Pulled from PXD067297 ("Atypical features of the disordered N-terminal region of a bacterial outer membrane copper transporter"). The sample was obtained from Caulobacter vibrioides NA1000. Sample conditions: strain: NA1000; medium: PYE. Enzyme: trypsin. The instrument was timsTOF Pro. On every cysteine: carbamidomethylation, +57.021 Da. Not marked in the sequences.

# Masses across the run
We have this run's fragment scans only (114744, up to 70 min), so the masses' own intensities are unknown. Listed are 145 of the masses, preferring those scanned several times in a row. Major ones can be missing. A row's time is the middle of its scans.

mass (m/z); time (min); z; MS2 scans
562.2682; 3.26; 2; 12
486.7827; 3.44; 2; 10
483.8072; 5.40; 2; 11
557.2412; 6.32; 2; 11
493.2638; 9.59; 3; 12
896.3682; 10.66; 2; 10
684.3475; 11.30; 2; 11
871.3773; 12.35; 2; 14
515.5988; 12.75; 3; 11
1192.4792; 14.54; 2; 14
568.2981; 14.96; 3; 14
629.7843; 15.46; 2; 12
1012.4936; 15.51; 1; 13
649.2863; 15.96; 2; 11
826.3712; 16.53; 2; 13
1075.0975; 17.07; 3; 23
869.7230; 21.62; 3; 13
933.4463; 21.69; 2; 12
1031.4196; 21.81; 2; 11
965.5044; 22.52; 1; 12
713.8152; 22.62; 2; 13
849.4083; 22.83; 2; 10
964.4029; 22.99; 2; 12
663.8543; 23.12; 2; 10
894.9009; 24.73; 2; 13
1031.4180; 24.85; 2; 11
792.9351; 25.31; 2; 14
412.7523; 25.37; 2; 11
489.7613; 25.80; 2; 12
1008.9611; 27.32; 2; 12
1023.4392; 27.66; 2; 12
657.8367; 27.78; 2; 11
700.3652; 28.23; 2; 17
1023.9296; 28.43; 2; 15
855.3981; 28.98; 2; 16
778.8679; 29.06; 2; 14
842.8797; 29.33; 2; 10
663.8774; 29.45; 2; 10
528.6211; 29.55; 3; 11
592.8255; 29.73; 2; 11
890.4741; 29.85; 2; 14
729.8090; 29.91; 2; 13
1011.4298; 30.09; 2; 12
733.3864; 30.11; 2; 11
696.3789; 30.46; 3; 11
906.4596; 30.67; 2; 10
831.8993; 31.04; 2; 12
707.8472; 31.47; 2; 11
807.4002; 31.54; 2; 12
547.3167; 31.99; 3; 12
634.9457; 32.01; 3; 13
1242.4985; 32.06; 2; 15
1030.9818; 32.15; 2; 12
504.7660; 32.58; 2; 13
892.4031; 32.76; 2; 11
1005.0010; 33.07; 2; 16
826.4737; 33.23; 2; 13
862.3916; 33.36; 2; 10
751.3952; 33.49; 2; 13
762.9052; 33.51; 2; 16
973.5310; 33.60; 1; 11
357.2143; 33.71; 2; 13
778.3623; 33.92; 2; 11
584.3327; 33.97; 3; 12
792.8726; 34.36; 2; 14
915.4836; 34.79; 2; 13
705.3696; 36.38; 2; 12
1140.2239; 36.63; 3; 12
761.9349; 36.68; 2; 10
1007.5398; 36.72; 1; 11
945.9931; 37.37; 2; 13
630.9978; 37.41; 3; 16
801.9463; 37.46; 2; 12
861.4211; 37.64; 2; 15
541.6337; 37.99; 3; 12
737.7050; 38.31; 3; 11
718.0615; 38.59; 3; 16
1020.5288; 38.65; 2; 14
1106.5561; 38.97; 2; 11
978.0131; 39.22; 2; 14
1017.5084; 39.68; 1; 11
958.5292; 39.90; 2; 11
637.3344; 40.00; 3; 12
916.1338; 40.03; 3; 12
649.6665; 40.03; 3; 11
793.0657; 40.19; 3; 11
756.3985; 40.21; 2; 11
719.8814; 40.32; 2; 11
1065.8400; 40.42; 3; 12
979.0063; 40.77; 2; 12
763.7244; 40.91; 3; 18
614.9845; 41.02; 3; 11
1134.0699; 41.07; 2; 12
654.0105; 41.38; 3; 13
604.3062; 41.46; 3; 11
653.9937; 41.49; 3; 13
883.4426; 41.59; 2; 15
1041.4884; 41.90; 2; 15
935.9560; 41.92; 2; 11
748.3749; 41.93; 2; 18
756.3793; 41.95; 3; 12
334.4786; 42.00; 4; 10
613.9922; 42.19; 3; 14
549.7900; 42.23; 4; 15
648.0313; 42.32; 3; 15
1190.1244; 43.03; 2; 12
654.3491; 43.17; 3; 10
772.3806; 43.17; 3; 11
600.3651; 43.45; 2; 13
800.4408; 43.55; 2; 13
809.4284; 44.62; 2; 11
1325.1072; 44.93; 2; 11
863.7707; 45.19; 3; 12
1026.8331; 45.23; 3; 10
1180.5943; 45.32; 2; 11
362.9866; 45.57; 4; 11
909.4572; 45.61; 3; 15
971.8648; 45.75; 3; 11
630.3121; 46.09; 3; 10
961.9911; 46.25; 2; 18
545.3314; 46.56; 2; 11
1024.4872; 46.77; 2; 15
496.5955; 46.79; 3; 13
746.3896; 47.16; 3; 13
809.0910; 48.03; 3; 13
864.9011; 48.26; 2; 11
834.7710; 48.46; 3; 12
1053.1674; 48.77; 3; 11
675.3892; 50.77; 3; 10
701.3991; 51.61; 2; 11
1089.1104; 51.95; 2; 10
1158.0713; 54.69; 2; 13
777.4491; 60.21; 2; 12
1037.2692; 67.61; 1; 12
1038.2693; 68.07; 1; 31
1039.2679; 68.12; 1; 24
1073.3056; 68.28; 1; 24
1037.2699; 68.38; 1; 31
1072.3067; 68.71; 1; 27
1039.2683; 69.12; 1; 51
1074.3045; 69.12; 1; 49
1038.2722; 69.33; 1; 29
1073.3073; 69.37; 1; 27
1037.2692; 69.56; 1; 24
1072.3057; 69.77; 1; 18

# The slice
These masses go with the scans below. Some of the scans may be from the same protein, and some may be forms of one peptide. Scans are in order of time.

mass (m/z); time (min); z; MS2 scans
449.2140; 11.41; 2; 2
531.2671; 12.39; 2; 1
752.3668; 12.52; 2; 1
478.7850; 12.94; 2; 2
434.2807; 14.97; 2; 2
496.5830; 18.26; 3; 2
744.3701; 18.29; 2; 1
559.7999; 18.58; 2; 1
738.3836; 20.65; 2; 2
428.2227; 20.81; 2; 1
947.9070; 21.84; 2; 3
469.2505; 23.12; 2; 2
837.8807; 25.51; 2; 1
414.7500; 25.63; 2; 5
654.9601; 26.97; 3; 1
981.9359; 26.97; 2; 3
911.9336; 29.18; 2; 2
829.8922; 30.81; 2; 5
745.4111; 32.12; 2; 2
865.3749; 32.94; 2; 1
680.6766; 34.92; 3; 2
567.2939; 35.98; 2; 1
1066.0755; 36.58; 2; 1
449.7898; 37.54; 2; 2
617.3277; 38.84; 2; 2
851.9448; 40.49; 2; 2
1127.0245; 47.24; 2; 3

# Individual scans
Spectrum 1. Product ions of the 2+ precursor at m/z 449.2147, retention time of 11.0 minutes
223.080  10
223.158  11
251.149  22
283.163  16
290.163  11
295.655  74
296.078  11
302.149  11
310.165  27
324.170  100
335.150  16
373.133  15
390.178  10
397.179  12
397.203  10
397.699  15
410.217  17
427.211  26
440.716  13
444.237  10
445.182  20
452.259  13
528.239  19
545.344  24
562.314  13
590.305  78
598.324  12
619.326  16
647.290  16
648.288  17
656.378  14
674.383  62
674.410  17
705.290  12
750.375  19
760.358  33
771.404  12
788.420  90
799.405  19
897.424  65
Marked peaks: 445.18: y4; 647.29: y6; 760.36: y7; 251.15: b2; 590.31: b5; 295.66: b5(2+); 324.17: b6(2+); 223.16: a2; 897.42: prec; 397.18: internal TTHG
ID: HLTTHGMT, probability 95%

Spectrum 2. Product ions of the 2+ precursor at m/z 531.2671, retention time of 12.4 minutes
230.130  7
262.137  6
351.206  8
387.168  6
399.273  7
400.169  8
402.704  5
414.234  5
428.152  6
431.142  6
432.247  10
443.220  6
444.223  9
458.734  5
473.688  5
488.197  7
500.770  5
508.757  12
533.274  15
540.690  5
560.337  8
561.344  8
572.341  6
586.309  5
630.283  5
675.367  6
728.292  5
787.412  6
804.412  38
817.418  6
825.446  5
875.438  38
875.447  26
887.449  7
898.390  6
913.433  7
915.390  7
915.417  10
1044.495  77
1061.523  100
Marked peaks: 432.25: y4; 560.34: y5; 675.37: y6; 804.41: y7; 402.70: y7(2+); 875.45: y8; 387.17: b3; 630.28: b5; 915.42: b8; 414.23: y4-H2O; 728.29: b6-NH3; 898.39: b8-NH3; 230.13: a2; 1061.52: prec; 488.20: internal EDKD
ID: WAEDKDVAK, probability 99%

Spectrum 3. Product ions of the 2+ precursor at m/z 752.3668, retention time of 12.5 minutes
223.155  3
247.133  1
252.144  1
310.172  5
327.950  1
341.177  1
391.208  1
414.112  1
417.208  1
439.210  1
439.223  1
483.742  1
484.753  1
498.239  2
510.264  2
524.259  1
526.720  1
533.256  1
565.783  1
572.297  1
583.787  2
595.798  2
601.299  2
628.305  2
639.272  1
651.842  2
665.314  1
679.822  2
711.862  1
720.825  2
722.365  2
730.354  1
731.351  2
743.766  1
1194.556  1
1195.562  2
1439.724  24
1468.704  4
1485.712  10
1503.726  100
Marked peaks: 310.17: y2; 439.22: y3; 510.26: y4; 533.26: b10(2+); 1194.56: b11; 572.30: b5-H2O; 439.21: b8-H2O(2+); 524.26: b10-H2O(2+); 223.16: a2; 1503.73: prec
ID: HLTTHGM(ox)TVAEYK, probability 90%

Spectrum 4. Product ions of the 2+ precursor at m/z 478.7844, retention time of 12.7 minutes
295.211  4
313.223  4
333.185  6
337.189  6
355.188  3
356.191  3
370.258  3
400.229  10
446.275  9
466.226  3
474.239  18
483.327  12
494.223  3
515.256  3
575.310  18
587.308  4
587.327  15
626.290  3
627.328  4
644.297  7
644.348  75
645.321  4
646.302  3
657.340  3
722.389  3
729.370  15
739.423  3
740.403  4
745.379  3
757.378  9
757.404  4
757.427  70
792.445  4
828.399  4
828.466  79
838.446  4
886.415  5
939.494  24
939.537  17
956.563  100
Marked peaks: 474.24: y5; 587.33: y6; 644.35: y7; 757.43: y8; 828.47: y9; 313.22: b3; 483.33: b5; 627.33: y7-NH3; 740.40: y8-NH3; 295.21: b3-H2O; 956.56: prec; 356.19: internal GLGQ
ID: KALGLGQGGR, probability 99%

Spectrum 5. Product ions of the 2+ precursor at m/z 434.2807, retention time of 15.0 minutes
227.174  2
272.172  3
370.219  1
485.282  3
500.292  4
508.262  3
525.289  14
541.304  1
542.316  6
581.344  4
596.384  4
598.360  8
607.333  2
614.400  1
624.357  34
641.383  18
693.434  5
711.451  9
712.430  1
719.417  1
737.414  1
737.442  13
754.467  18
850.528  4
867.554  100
Marked peaks: 272.17: y2; 542.32: y4; 641.38: y5; 754.47: y6; 227.17: b2; 596.38: b5; 693.43: b6; 525.29: y4-NH3; 624.36: y5-NH3; 737.44: y6-NH3; 867.55: prec; 370.22: internal VNR
ID: LLVNRPR, probability 99%

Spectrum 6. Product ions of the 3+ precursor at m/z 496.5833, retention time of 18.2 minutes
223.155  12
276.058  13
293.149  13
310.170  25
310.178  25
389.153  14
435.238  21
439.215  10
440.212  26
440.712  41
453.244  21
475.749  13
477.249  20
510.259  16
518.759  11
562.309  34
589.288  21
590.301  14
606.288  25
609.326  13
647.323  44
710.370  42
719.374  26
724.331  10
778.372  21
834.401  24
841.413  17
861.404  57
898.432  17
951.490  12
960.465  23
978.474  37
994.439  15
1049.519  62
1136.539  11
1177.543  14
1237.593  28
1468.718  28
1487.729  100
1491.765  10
Compared with scan 3, this peptide measures about 15.99 Da lighter. Shared peaks include that scan's y2, y3 and y4.
Marked peaks: 310.18: y2; 439.22: y3; 510.26: y4; 609.33: y5; 710.37: y6; 841.41: y7; 898.43: y8; 1136.54: y10; 1237.59: y11; 453.24: b4; 590.30: b5; 647.32: b6; 778.37: b7; 440.21: b8(2+); 978.47: b9; 1049.52: b10; 293.15: y2-NH3; 440.71: y8-H2O(2+); 435.24: b4-H2O; 861.40: b8-H2O; 960.47: b9-H2O; 223.16: a2; 562.31: a5; 1487.73: prec
ID: HLTTHGMTVAEYK, probability 99%

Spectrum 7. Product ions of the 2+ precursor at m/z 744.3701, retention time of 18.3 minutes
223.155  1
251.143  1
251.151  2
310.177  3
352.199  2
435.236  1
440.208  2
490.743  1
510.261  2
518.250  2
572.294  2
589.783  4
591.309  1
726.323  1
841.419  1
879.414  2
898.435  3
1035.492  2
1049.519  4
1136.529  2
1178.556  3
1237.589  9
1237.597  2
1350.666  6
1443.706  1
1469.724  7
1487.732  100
The same neutral mass as scan 6, in a different charge state and at about the same time. The peaks in common include that scan's b8(2+), b10, y2, y4, y7, y8, y10 and y11.
Marked peaks: 310.18: y2; 510.26: y4; 841.42: y7; 898.44: y8; 1035.49: y9; 518.25: y9(2+); 1136.53: y10; 1237.59: y11; 1350.67: y12; 251.15: b2; 352.20: b3; 879.41: b8; 440.21: b8(2+); 1049.52: b10; 1178.56: b11; 589.78: b11(2+); 591.31: y5-H2O; 435.24: b4-H2O; 572.29: b5-H2O; 223.16: a2; 1487.73: prec
ID: HLTTHGMTVAEYK, probability 99%

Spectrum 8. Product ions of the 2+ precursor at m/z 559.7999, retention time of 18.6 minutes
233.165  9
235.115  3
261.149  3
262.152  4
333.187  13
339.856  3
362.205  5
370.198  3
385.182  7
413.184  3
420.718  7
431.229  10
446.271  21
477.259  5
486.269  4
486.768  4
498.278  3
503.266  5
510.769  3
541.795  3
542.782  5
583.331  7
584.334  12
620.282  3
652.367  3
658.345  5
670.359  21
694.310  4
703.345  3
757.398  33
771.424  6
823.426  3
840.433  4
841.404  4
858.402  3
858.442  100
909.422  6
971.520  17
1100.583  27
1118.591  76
Marked peaks: 262.15: y2; 333.19: y3; 446.27: y4; 583.33: y5; 670.36: y6; 757.40: y7; 858.44: y8; 971.52: y9; 486.27: y9(2+); 362.21: b3; 370.20: y7-H2O(2+); 840.43: y8-H2O; 841.40: y8-NH3; 420.72: y8-H2O(2+); 477.26: y9-H2O(2+); 431.23: b4-H2O; 233.17: a2; 1118.59: prec; 486.77: y9(2+) iso1
ID: FLTSSHIASR, probability 99%

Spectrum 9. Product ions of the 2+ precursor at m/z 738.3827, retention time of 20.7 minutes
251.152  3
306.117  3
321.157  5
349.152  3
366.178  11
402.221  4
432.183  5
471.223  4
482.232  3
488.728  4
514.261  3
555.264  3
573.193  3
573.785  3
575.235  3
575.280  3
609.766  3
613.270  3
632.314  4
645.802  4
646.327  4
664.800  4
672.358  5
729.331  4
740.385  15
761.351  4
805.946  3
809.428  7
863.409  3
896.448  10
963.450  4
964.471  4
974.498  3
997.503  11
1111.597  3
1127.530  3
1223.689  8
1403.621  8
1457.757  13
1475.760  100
Marked peaks: 672.36: y6; 809.43: y7; 896.45: y8; 997.50: y9; 1223.69: y11; 366.18: b3; 471.22: y4-NH3; 1475.76: prec
ID: DHILTSHALSPER, probability 99%

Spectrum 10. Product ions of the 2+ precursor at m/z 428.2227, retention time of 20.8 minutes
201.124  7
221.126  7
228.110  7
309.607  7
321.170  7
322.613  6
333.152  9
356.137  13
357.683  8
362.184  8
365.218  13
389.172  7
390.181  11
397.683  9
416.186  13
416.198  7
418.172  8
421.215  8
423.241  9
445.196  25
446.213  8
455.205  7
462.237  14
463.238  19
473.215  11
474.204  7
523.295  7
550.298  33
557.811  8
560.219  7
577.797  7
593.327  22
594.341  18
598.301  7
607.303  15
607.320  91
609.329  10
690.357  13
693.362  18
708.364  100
Marked peaks: 365.22: y3; 550.30: y5; 607.32: y6; 708.36: y7; 201.12: y2-NH3; 462.24: y4-NH3; 690.36: y7-H2O; 473.22: b5-H2O; 474.20: b5-NH3; 221.13: a2
ID: FTGANFAK, probability 99%

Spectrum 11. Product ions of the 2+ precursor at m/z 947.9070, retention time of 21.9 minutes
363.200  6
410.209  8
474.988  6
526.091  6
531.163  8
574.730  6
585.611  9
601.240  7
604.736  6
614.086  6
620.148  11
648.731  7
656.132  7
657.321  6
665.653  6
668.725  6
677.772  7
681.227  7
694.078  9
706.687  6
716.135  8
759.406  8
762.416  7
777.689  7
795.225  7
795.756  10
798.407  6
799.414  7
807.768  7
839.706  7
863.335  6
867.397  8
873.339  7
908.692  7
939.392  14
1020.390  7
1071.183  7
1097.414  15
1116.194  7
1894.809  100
Marked peaks: 363.20: y3; 1097.41: y10; 798.41: b7; 410.21: b4-H2O; 939.39: prec-NH3(2+); 1894.81: prec
ID: GLEQEQLDEACGDSSTR, probability 60%

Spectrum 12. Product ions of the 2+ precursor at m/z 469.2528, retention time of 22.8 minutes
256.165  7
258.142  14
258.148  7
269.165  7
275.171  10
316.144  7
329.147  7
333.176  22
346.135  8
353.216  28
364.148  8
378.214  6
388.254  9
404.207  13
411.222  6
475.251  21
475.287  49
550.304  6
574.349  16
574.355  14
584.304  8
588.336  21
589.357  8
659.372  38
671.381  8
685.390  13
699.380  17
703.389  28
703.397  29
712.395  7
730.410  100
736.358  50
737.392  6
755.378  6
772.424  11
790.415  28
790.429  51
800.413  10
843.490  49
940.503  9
Marked peaks: 275.17: y2; 388.25: y3; 475.29: y4; 574.36: y5; 703.40: y6; 790.43: y7; 364.15: b3; 258.14: y2-NH3; 685.39: y6-H2O; 772.42: y7-H2O; 346.14: b3-H2O
ID: FSEVSLQK, probability 99%

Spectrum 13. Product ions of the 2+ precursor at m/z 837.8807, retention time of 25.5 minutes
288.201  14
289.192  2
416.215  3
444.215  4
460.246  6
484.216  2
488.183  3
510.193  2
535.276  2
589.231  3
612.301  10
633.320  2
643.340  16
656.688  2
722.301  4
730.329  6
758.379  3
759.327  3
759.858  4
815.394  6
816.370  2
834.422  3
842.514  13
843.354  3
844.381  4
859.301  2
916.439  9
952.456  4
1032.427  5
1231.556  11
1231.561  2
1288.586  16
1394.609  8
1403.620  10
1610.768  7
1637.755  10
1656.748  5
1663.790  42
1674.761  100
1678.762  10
Marked peaks: 643.34: y5; 758.38: y6; 815.39: y7; 916.44: y8; 1231.56: y11; 1288.59: y12; 1403.62: y13; 444.22: b5; 612.30: b7; 759.33: b8; 1032.43: b11; 416.22: a5; 1674.76: prec; 589.23: internal PAM(ox)TGD
ID: TGIDGPAM(ox)TGDPELER, probability 99%

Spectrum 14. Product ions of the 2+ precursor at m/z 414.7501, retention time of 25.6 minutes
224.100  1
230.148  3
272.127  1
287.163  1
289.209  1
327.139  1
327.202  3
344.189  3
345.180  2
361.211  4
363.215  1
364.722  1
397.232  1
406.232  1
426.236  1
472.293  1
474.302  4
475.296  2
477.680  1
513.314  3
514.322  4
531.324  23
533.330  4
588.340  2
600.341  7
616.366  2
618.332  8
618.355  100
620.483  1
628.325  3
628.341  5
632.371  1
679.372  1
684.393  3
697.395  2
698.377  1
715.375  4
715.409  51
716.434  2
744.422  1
Marked peaks: 474.30: y4; 531.32: y5; 618.36: y6; 715.41: y7; 344.19: y3-NH3; 513.31: y5-H2O; 600.34: y6-H2O; 697.40: y7-H2O; 698.38: y7-NH3; 406.23: prec-NH3(2+)
ID: LPSGLSVR, probability 99%

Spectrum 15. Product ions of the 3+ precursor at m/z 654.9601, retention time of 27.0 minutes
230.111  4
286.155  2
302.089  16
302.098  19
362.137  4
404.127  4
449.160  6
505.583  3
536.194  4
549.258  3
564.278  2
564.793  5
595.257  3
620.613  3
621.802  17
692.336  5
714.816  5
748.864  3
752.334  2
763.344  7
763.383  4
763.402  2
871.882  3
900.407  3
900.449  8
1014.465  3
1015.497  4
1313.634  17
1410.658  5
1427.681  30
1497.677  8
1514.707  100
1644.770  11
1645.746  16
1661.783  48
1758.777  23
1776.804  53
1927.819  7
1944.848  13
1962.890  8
Marked peaks: 692.34: y6; 763.38: y7; 900.45: y8; 564.28: y10(2+); 621.80: y11(2+); 1313.63: y12; 1427.68: y13; 1514.71: y14; 1661.78: y15; 1776.80: y16; 302.10: b3; 449.16: b4; 536.19: b5; 286.16: y3-NH3; 1410.66: y13-NH3; 1497.68: y14-NH3; 748.86: y14-H2O(2+); 1644.77: y15-NH3; 1758.78: y16-H2O
ID: DADFSNADINHANFQGAR, probability 99%

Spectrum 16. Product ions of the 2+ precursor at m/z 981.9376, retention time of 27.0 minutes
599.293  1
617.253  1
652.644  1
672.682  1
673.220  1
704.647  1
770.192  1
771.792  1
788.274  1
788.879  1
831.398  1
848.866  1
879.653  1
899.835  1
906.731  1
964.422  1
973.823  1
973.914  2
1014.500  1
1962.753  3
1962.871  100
Marked peaks: 1014.50: y9; 831.40: y15(2+); 1962.87: prec
ID: DADFSNADINHANFQGAR, probability 60%

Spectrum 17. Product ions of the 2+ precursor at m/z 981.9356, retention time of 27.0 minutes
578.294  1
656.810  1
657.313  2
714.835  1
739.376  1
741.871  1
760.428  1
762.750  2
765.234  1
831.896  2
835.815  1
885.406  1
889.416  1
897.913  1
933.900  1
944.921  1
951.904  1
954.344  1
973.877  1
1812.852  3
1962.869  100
Marked peaks: 578.29: y5; 657.31: y12(2+); 1962.87: prec
ID: DADFSNADINHANFQGAR, probability 60%

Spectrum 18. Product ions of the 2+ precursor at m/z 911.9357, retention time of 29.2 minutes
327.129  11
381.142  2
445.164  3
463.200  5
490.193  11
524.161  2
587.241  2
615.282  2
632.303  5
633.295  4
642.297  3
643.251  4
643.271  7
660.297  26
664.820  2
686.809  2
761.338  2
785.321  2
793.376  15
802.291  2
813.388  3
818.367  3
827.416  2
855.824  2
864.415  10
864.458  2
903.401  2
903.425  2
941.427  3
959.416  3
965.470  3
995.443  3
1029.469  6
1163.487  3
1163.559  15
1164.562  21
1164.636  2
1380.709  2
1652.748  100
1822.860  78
Marked peaks: 793.38: y7; 864.42: y8; 965.47: y9; 1163.56: y11; 1652.75: y15; 660.30: b6; 818.37: y15-NH3(2+); 642.30: b6-H2O; 643.27: b6-NH3; 941.43: b9-H2O; 632.30: a6; 903.43: prec-NH3(2+); 1822.86: prec; 327.13: internal PND; 490.19: internal PNDY; 587.24: internal PNDYP; 1164.56: y11 iso1
ID: GLPNDYPTTAPAYSEAR, probability 90%

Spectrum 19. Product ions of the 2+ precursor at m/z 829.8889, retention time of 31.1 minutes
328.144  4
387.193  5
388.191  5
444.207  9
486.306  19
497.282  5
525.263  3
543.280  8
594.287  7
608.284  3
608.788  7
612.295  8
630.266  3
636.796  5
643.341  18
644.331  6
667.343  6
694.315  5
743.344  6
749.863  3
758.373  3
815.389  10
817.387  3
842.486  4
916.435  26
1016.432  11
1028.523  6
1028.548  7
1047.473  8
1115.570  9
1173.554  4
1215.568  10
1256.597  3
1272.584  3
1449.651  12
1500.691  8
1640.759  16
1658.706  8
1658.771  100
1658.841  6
Against scan 13, the neutral mass is about 15.98 Da lighter. Shared peaks include that scan's b5, b7, y5, y6, y7 and y8. Shifted by that mass: scan 13's b8 to 743.34, b11 to 1016.43, y11 to 1215.57, y12 to 1272.58.
Marked peaks: 643.34: y5; 758.37: y6; 815.39: y7; 916.44: y8; 1047.47: y9; 1215.57: y11; 608.28: y11(2+); 1272.58: y12; 636.80: y12(2+); 694.32: y13(2+); 1500.69: y14; 387.19: b4; 444.21: b5; 612.30: b7; 743.34: b8; 1016.43: b11; 594.29: b7-H2O; 1658.77: prec
ID: TGIDGPAMTGDPELER, probability 99%

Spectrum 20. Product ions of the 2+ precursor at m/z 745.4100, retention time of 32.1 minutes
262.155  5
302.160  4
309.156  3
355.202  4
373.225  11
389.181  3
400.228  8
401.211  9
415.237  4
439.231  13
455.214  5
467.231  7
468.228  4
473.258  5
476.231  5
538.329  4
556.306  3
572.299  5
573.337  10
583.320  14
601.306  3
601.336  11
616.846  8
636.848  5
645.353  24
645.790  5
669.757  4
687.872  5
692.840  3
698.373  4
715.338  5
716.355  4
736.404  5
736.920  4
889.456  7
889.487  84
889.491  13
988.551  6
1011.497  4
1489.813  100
Marked peaks: 400.23: y3; 889.49: y7; 988.55: y8; 616.85: y10(2+); 645.35: y11(2+); 355.20: b4; 601.34: b6; 636.85: y11-NH3(2+); 583.32: b6-H2O; 573.34: a6; 736.40: prec-H2O(2+); 1489.81: prec
ID: SLGPFVPYTKPQR, probability 99%

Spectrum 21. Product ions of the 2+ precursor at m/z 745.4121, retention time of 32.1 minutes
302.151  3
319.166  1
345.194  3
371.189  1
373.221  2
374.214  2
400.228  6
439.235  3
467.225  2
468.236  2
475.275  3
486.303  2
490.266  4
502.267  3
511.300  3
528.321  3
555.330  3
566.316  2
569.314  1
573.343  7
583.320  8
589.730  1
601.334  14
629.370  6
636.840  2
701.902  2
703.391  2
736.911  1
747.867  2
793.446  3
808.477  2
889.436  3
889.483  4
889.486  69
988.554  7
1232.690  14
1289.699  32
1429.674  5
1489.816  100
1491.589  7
The same precursor as scan 20 and at about the same time. Recurring here: that scan's b6, y3, y7 and y8.
Marked peaks: 400.23: y3; 528.32: y4; 629.37: y5; 889.49: y7; 988.55: y8; 1232.69: y10; 1289.70: y11; 701.90: y12(2+); 502.27: b5; 601.33: b6; 511.30: y4-NH3; 636.84: y11-NH3(2+); 583.32: b6-H2O; 573.34: a6; 736.91: prec-NH3(2+); 1489.82: prec; 302.15: internal GPF; 490.27: internal PYTK
ID: SLGPFVPYTKPQR, probability 99%

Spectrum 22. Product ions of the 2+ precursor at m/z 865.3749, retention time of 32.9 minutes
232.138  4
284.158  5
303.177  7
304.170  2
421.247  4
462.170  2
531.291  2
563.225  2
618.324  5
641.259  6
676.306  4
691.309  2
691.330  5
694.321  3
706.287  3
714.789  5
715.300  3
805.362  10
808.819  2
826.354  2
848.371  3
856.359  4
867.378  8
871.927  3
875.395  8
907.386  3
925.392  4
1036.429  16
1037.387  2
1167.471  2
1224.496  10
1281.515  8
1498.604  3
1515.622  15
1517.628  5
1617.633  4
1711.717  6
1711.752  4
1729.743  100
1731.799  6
Marked peaks: 232.14: y2; 303.18: y3; 531.29: y5; 691.31: y6; 805.36: y7; 1036.43: y9; 1167.47: y10; 1224.50: y11; 1281.52: y12; 641.26: y12(2+); 714.79: y13(2+); 1515.62: y14; 808.82: y15(2+); 694.32: b7; 925.39: b9; 1498.60: b14; 706.29: y13-NH3(2+); 284.16: b3-H2O; 676.31: b7-H2O; 907.39: b9-H2O; 856.36: prec-H2O(2+); 1729.74: prec
ID: LTSFGGMCANCDLAGR, probability 99%

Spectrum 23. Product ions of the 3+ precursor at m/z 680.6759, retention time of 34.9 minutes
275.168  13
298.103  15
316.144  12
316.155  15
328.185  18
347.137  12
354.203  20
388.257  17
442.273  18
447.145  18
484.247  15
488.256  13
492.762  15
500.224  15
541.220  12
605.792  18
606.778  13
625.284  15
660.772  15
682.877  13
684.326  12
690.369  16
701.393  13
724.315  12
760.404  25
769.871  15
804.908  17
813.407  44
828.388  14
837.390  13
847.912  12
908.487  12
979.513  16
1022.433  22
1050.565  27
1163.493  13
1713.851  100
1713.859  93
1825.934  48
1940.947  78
Marked peaks: 275.17: y2; 388.26: y3; 701.39: y7; 813.41: y16(2+); 1825.93: y18; 1940.95: y19; 328.19: b3; 769.87: b16(2+); 804.91: y16-NH3(2+); 847.91: y17-H2O(2+); 484.25: b5-H2O; 684.33: b7-H2O
ID: VDLSSAELHAANMAGANLQK, probability 90%

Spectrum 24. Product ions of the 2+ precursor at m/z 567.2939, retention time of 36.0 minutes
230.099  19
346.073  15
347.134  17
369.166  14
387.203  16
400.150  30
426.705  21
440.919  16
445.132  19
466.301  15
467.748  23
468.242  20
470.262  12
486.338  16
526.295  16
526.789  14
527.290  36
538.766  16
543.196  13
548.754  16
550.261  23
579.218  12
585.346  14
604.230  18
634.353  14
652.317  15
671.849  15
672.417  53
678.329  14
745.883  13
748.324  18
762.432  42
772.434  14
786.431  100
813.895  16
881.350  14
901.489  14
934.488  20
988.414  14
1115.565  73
Marked peaks: 486.34: y4; 672.42: y5; 934.49: y7; 467.75: y7(2+); 347.13: b3; 445.13: b4-NH3
ID: QAM(ox)DWVVLR, probability 95%

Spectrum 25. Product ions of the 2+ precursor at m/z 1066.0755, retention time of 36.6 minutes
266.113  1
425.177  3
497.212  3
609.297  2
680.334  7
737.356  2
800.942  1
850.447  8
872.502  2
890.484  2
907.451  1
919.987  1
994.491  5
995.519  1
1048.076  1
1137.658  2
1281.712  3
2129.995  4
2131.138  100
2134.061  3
Marked peaks: 872.50: y8; 1137.66: y11; 1281.71: y13; 425.18: b4; 609.30: b6; 680.33: b7; 737.36: b8; 850.45: b9; 907.45: b10; 994.49: b11; 2131.14: prec
ID: ATHDALAGIGSPPAPTVEVVTK, probability 90%

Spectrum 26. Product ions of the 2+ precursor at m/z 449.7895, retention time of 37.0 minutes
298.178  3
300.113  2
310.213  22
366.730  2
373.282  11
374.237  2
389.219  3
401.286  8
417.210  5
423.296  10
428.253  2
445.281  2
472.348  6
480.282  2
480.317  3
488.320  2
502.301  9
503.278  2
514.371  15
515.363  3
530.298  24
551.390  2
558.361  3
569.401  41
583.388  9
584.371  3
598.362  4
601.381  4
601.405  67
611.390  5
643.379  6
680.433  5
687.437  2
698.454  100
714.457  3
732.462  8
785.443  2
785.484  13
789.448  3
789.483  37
Marked peaks: 401.29: y3; 514.37: y4; 601.41: y5; 698.45: y6; 785.48: y7; 298.18: b3; 583.39: y5-H2O; 584.37: y5-NH3; 680.43: y6-H2O; 480.28: b5-H2O
ID: LSPSLILR, probability 99%

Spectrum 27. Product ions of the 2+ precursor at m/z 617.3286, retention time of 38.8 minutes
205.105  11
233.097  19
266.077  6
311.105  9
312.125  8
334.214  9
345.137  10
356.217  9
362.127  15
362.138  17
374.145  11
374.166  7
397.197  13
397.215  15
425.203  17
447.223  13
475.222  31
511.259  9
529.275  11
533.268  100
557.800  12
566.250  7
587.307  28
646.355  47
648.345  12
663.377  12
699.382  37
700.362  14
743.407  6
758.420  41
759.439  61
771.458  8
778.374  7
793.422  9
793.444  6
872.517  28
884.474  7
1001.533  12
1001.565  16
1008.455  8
Marked peaks: 533.27: y5; 646.36: y6; 759.44: y7; 872.52: y8; 1001.57: y9; 233.10: b2; 362.14: b3; 475.22: b4; 758.42: b7; 557.80: y10-H2O(2+); 356.22: internal ELI
ID: TMELILGATER, probability 99%

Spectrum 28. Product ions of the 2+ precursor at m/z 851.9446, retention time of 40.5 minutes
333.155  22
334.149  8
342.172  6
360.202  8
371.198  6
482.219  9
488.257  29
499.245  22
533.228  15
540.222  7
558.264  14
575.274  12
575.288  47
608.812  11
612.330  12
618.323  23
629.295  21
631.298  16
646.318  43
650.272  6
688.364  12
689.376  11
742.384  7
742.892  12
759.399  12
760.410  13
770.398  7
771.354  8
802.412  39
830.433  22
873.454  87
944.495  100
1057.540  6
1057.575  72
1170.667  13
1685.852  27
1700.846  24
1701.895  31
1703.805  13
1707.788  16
Marked peaks: 360.20: y3; 488.26: y5; 575.29: y6; 688.36: y7; 802.41: y8; 873.45: y9; 944.50: y10; 1057.58: y11; 1170.67: y12; 742.89: y15(2+); 333.16: b3; 533.23: b5; 646.32: b6; 759.40: b7; 830.43: b8; 558.26: y6-NH3; 629.30: b6-NH3; 742.38: b7-NH3; 618.32: a6
ID: FANAELIAANLSGANAR, probability 99%

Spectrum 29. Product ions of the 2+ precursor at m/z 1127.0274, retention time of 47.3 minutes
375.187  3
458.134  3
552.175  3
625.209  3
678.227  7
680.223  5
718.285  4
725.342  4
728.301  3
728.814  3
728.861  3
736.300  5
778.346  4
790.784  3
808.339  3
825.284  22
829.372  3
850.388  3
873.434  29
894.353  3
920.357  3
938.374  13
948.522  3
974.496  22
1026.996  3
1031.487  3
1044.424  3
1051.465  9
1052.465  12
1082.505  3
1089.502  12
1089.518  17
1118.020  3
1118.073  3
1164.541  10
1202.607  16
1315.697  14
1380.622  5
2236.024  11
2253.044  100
Marked peaks: 873.43: y9; 974.50: y10; 1089.52: y11; 1202.61: y12; 1315.70: y13; 678.23: b6; 825.28: b7; 938.37: b8; 1051.47: b9; 1164.54: b10; 1380.62: b12; 1082.51: y20-H2O(2+); 920.36: b8-H2O; 1118.02: prec-H2O(2+); 552.18: internal ECDF
ID: AMAECDFILIDTPGGDSAITR, probability 90%

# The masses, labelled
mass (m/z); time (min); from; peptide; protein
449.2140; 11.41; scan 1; HLTTHGMT; mucR1
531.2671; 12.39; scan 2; WAEDKDVAK; Pentapeptide repeats containing protein (A0A0H3CAS8)
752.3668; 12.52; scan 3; HLTTHGM(ox)TVAEYK; mucR1
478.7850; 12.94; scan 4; KALGLGQGGR; mucR1
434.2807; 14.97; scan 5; LLVNRPR; Uncharacterized protein (A0A0H3C6K5)
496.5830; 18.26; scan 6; HLTTHGMTVAEYK; mucR1
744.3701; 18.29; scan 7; HLTTHGMTVAEYK; mucR1
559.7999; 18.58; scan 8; FLTSSHIASR; DUF2336 domain-containing protein (A0A0H3CC06)
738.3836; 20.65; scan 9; DHILTSHALSPER; DUF2336 domain-containing protein (A0A0H3CC06)
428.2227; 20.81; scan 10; FTGANFAK; Pentapeptide repeats containing protein (A0A0H3CAS8)
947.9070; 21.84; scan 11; GLEQEQLDEACGDSSTR (uncertain); Pentapeptide repeats containing protein (A0A0H3CAS8), if the peptide is right
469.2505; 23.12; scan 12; FSEVSLQK; DUF2336 domain-containing protein (A0A0H3CC06)
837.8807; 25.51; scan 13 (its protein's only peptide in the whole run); TGIDGPAM(ox)TGDPELER; Glutathione S-transferase (A0A0H3C2U3) (rests on one peptide)
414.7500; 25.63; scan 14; LPSGLSVR; Pentapeptide repeats containing protein (A0A0H3CAS8)
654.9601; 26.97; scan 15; DADFSNADINHANFQGAR; Pentapeptide repeats containing protein (A0A0H3CAS8)
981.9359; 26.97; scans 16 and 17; DADFSNADINHANFQGAR (uncertain); Pentapeptide repeats containing protein (A0A0H3CAS8), if the peptide is right
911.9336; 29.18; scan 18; GLPNDYPTTAPAYSEAR; mucR1
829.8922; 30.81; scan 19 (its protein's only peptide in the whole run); TGIDGPAMTGDPELER; Glutathione S-transferase (A0A0H3C2U3) (rests on one peptide)
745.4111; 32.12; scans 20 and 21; SLGPFVPYTKPQR; Uncharacterized protein (A0A0H3C6K5)
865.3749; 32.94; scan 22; LTSFGGMCANCDLAGR; Pentapeptide repeats containing protein (A0A0H3CAS8)
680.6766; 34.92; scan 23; VDLSSAELHAANMAGANLQK; Pentapeptide repeats containing protein (A0A0H3CAS8)
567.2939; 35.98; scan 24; QAM(ox)DWVVLR; mipZ
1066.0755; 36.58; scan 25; ATHDALAGIGSPPAPTVEVVTK; mucR1
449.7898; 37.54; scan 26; LSPSLILR; DUF2336 domain-containing protein (A0A0H3CC06)
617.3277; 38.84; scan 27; TMELILGATER; DUF2336 domain-containing protein (A0A0H3CC06)
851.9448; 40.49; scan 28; FANAELIAANLSGANAR; Pentapeptide repeats containing protein (A0A0H3CAS8)
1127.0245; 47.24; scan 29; AMAECDFILIDTPGGDSAITR; mipZ

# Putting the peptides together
- Scans 1, 3, 4, 6, 7, 18 and 25: 5 peptides of ROS/MUCR transcriptional regulator MucR1 (mucR1, A0A0H3C569). These scans cover residues 35-56, 86-98, 102-118 and 123-132 of its 142 residues.
- Scans 2, 10, 14, 15, 22, 23 and 28: 7 peptides of Pentapeptide repeats containing protein (CCNA_01968, A0A0H3CAS8). These scans cover residues 25-49, 56-63, 129-148, 151-185 and 248-255 of its 289 residues. Scans 11, 16 and 17 may belong here too.
- Scans 5, 20 and 21: 2 peptides of Uncharacterized protein (CCNA_00895, A0A0H3C6K5). These scans cover residues 71-77 and 119-131 of its 131 residues.
- Scans 8, 9, 12, 26 and 27: 5 peptides of DUF2336 domain-containing protein (CCNA_02408, A0A0H3CC06). These scans cover residues 158-165, 204-227, 255-262 and 346-355 of its 377 residues.
- Scans 24 and 29: 2 peptides of Division plane positioning ATPase MipZ (mipZ, A0A0H3CA70). These scans cover residues 100-120 and 177-185 of its 278 residues.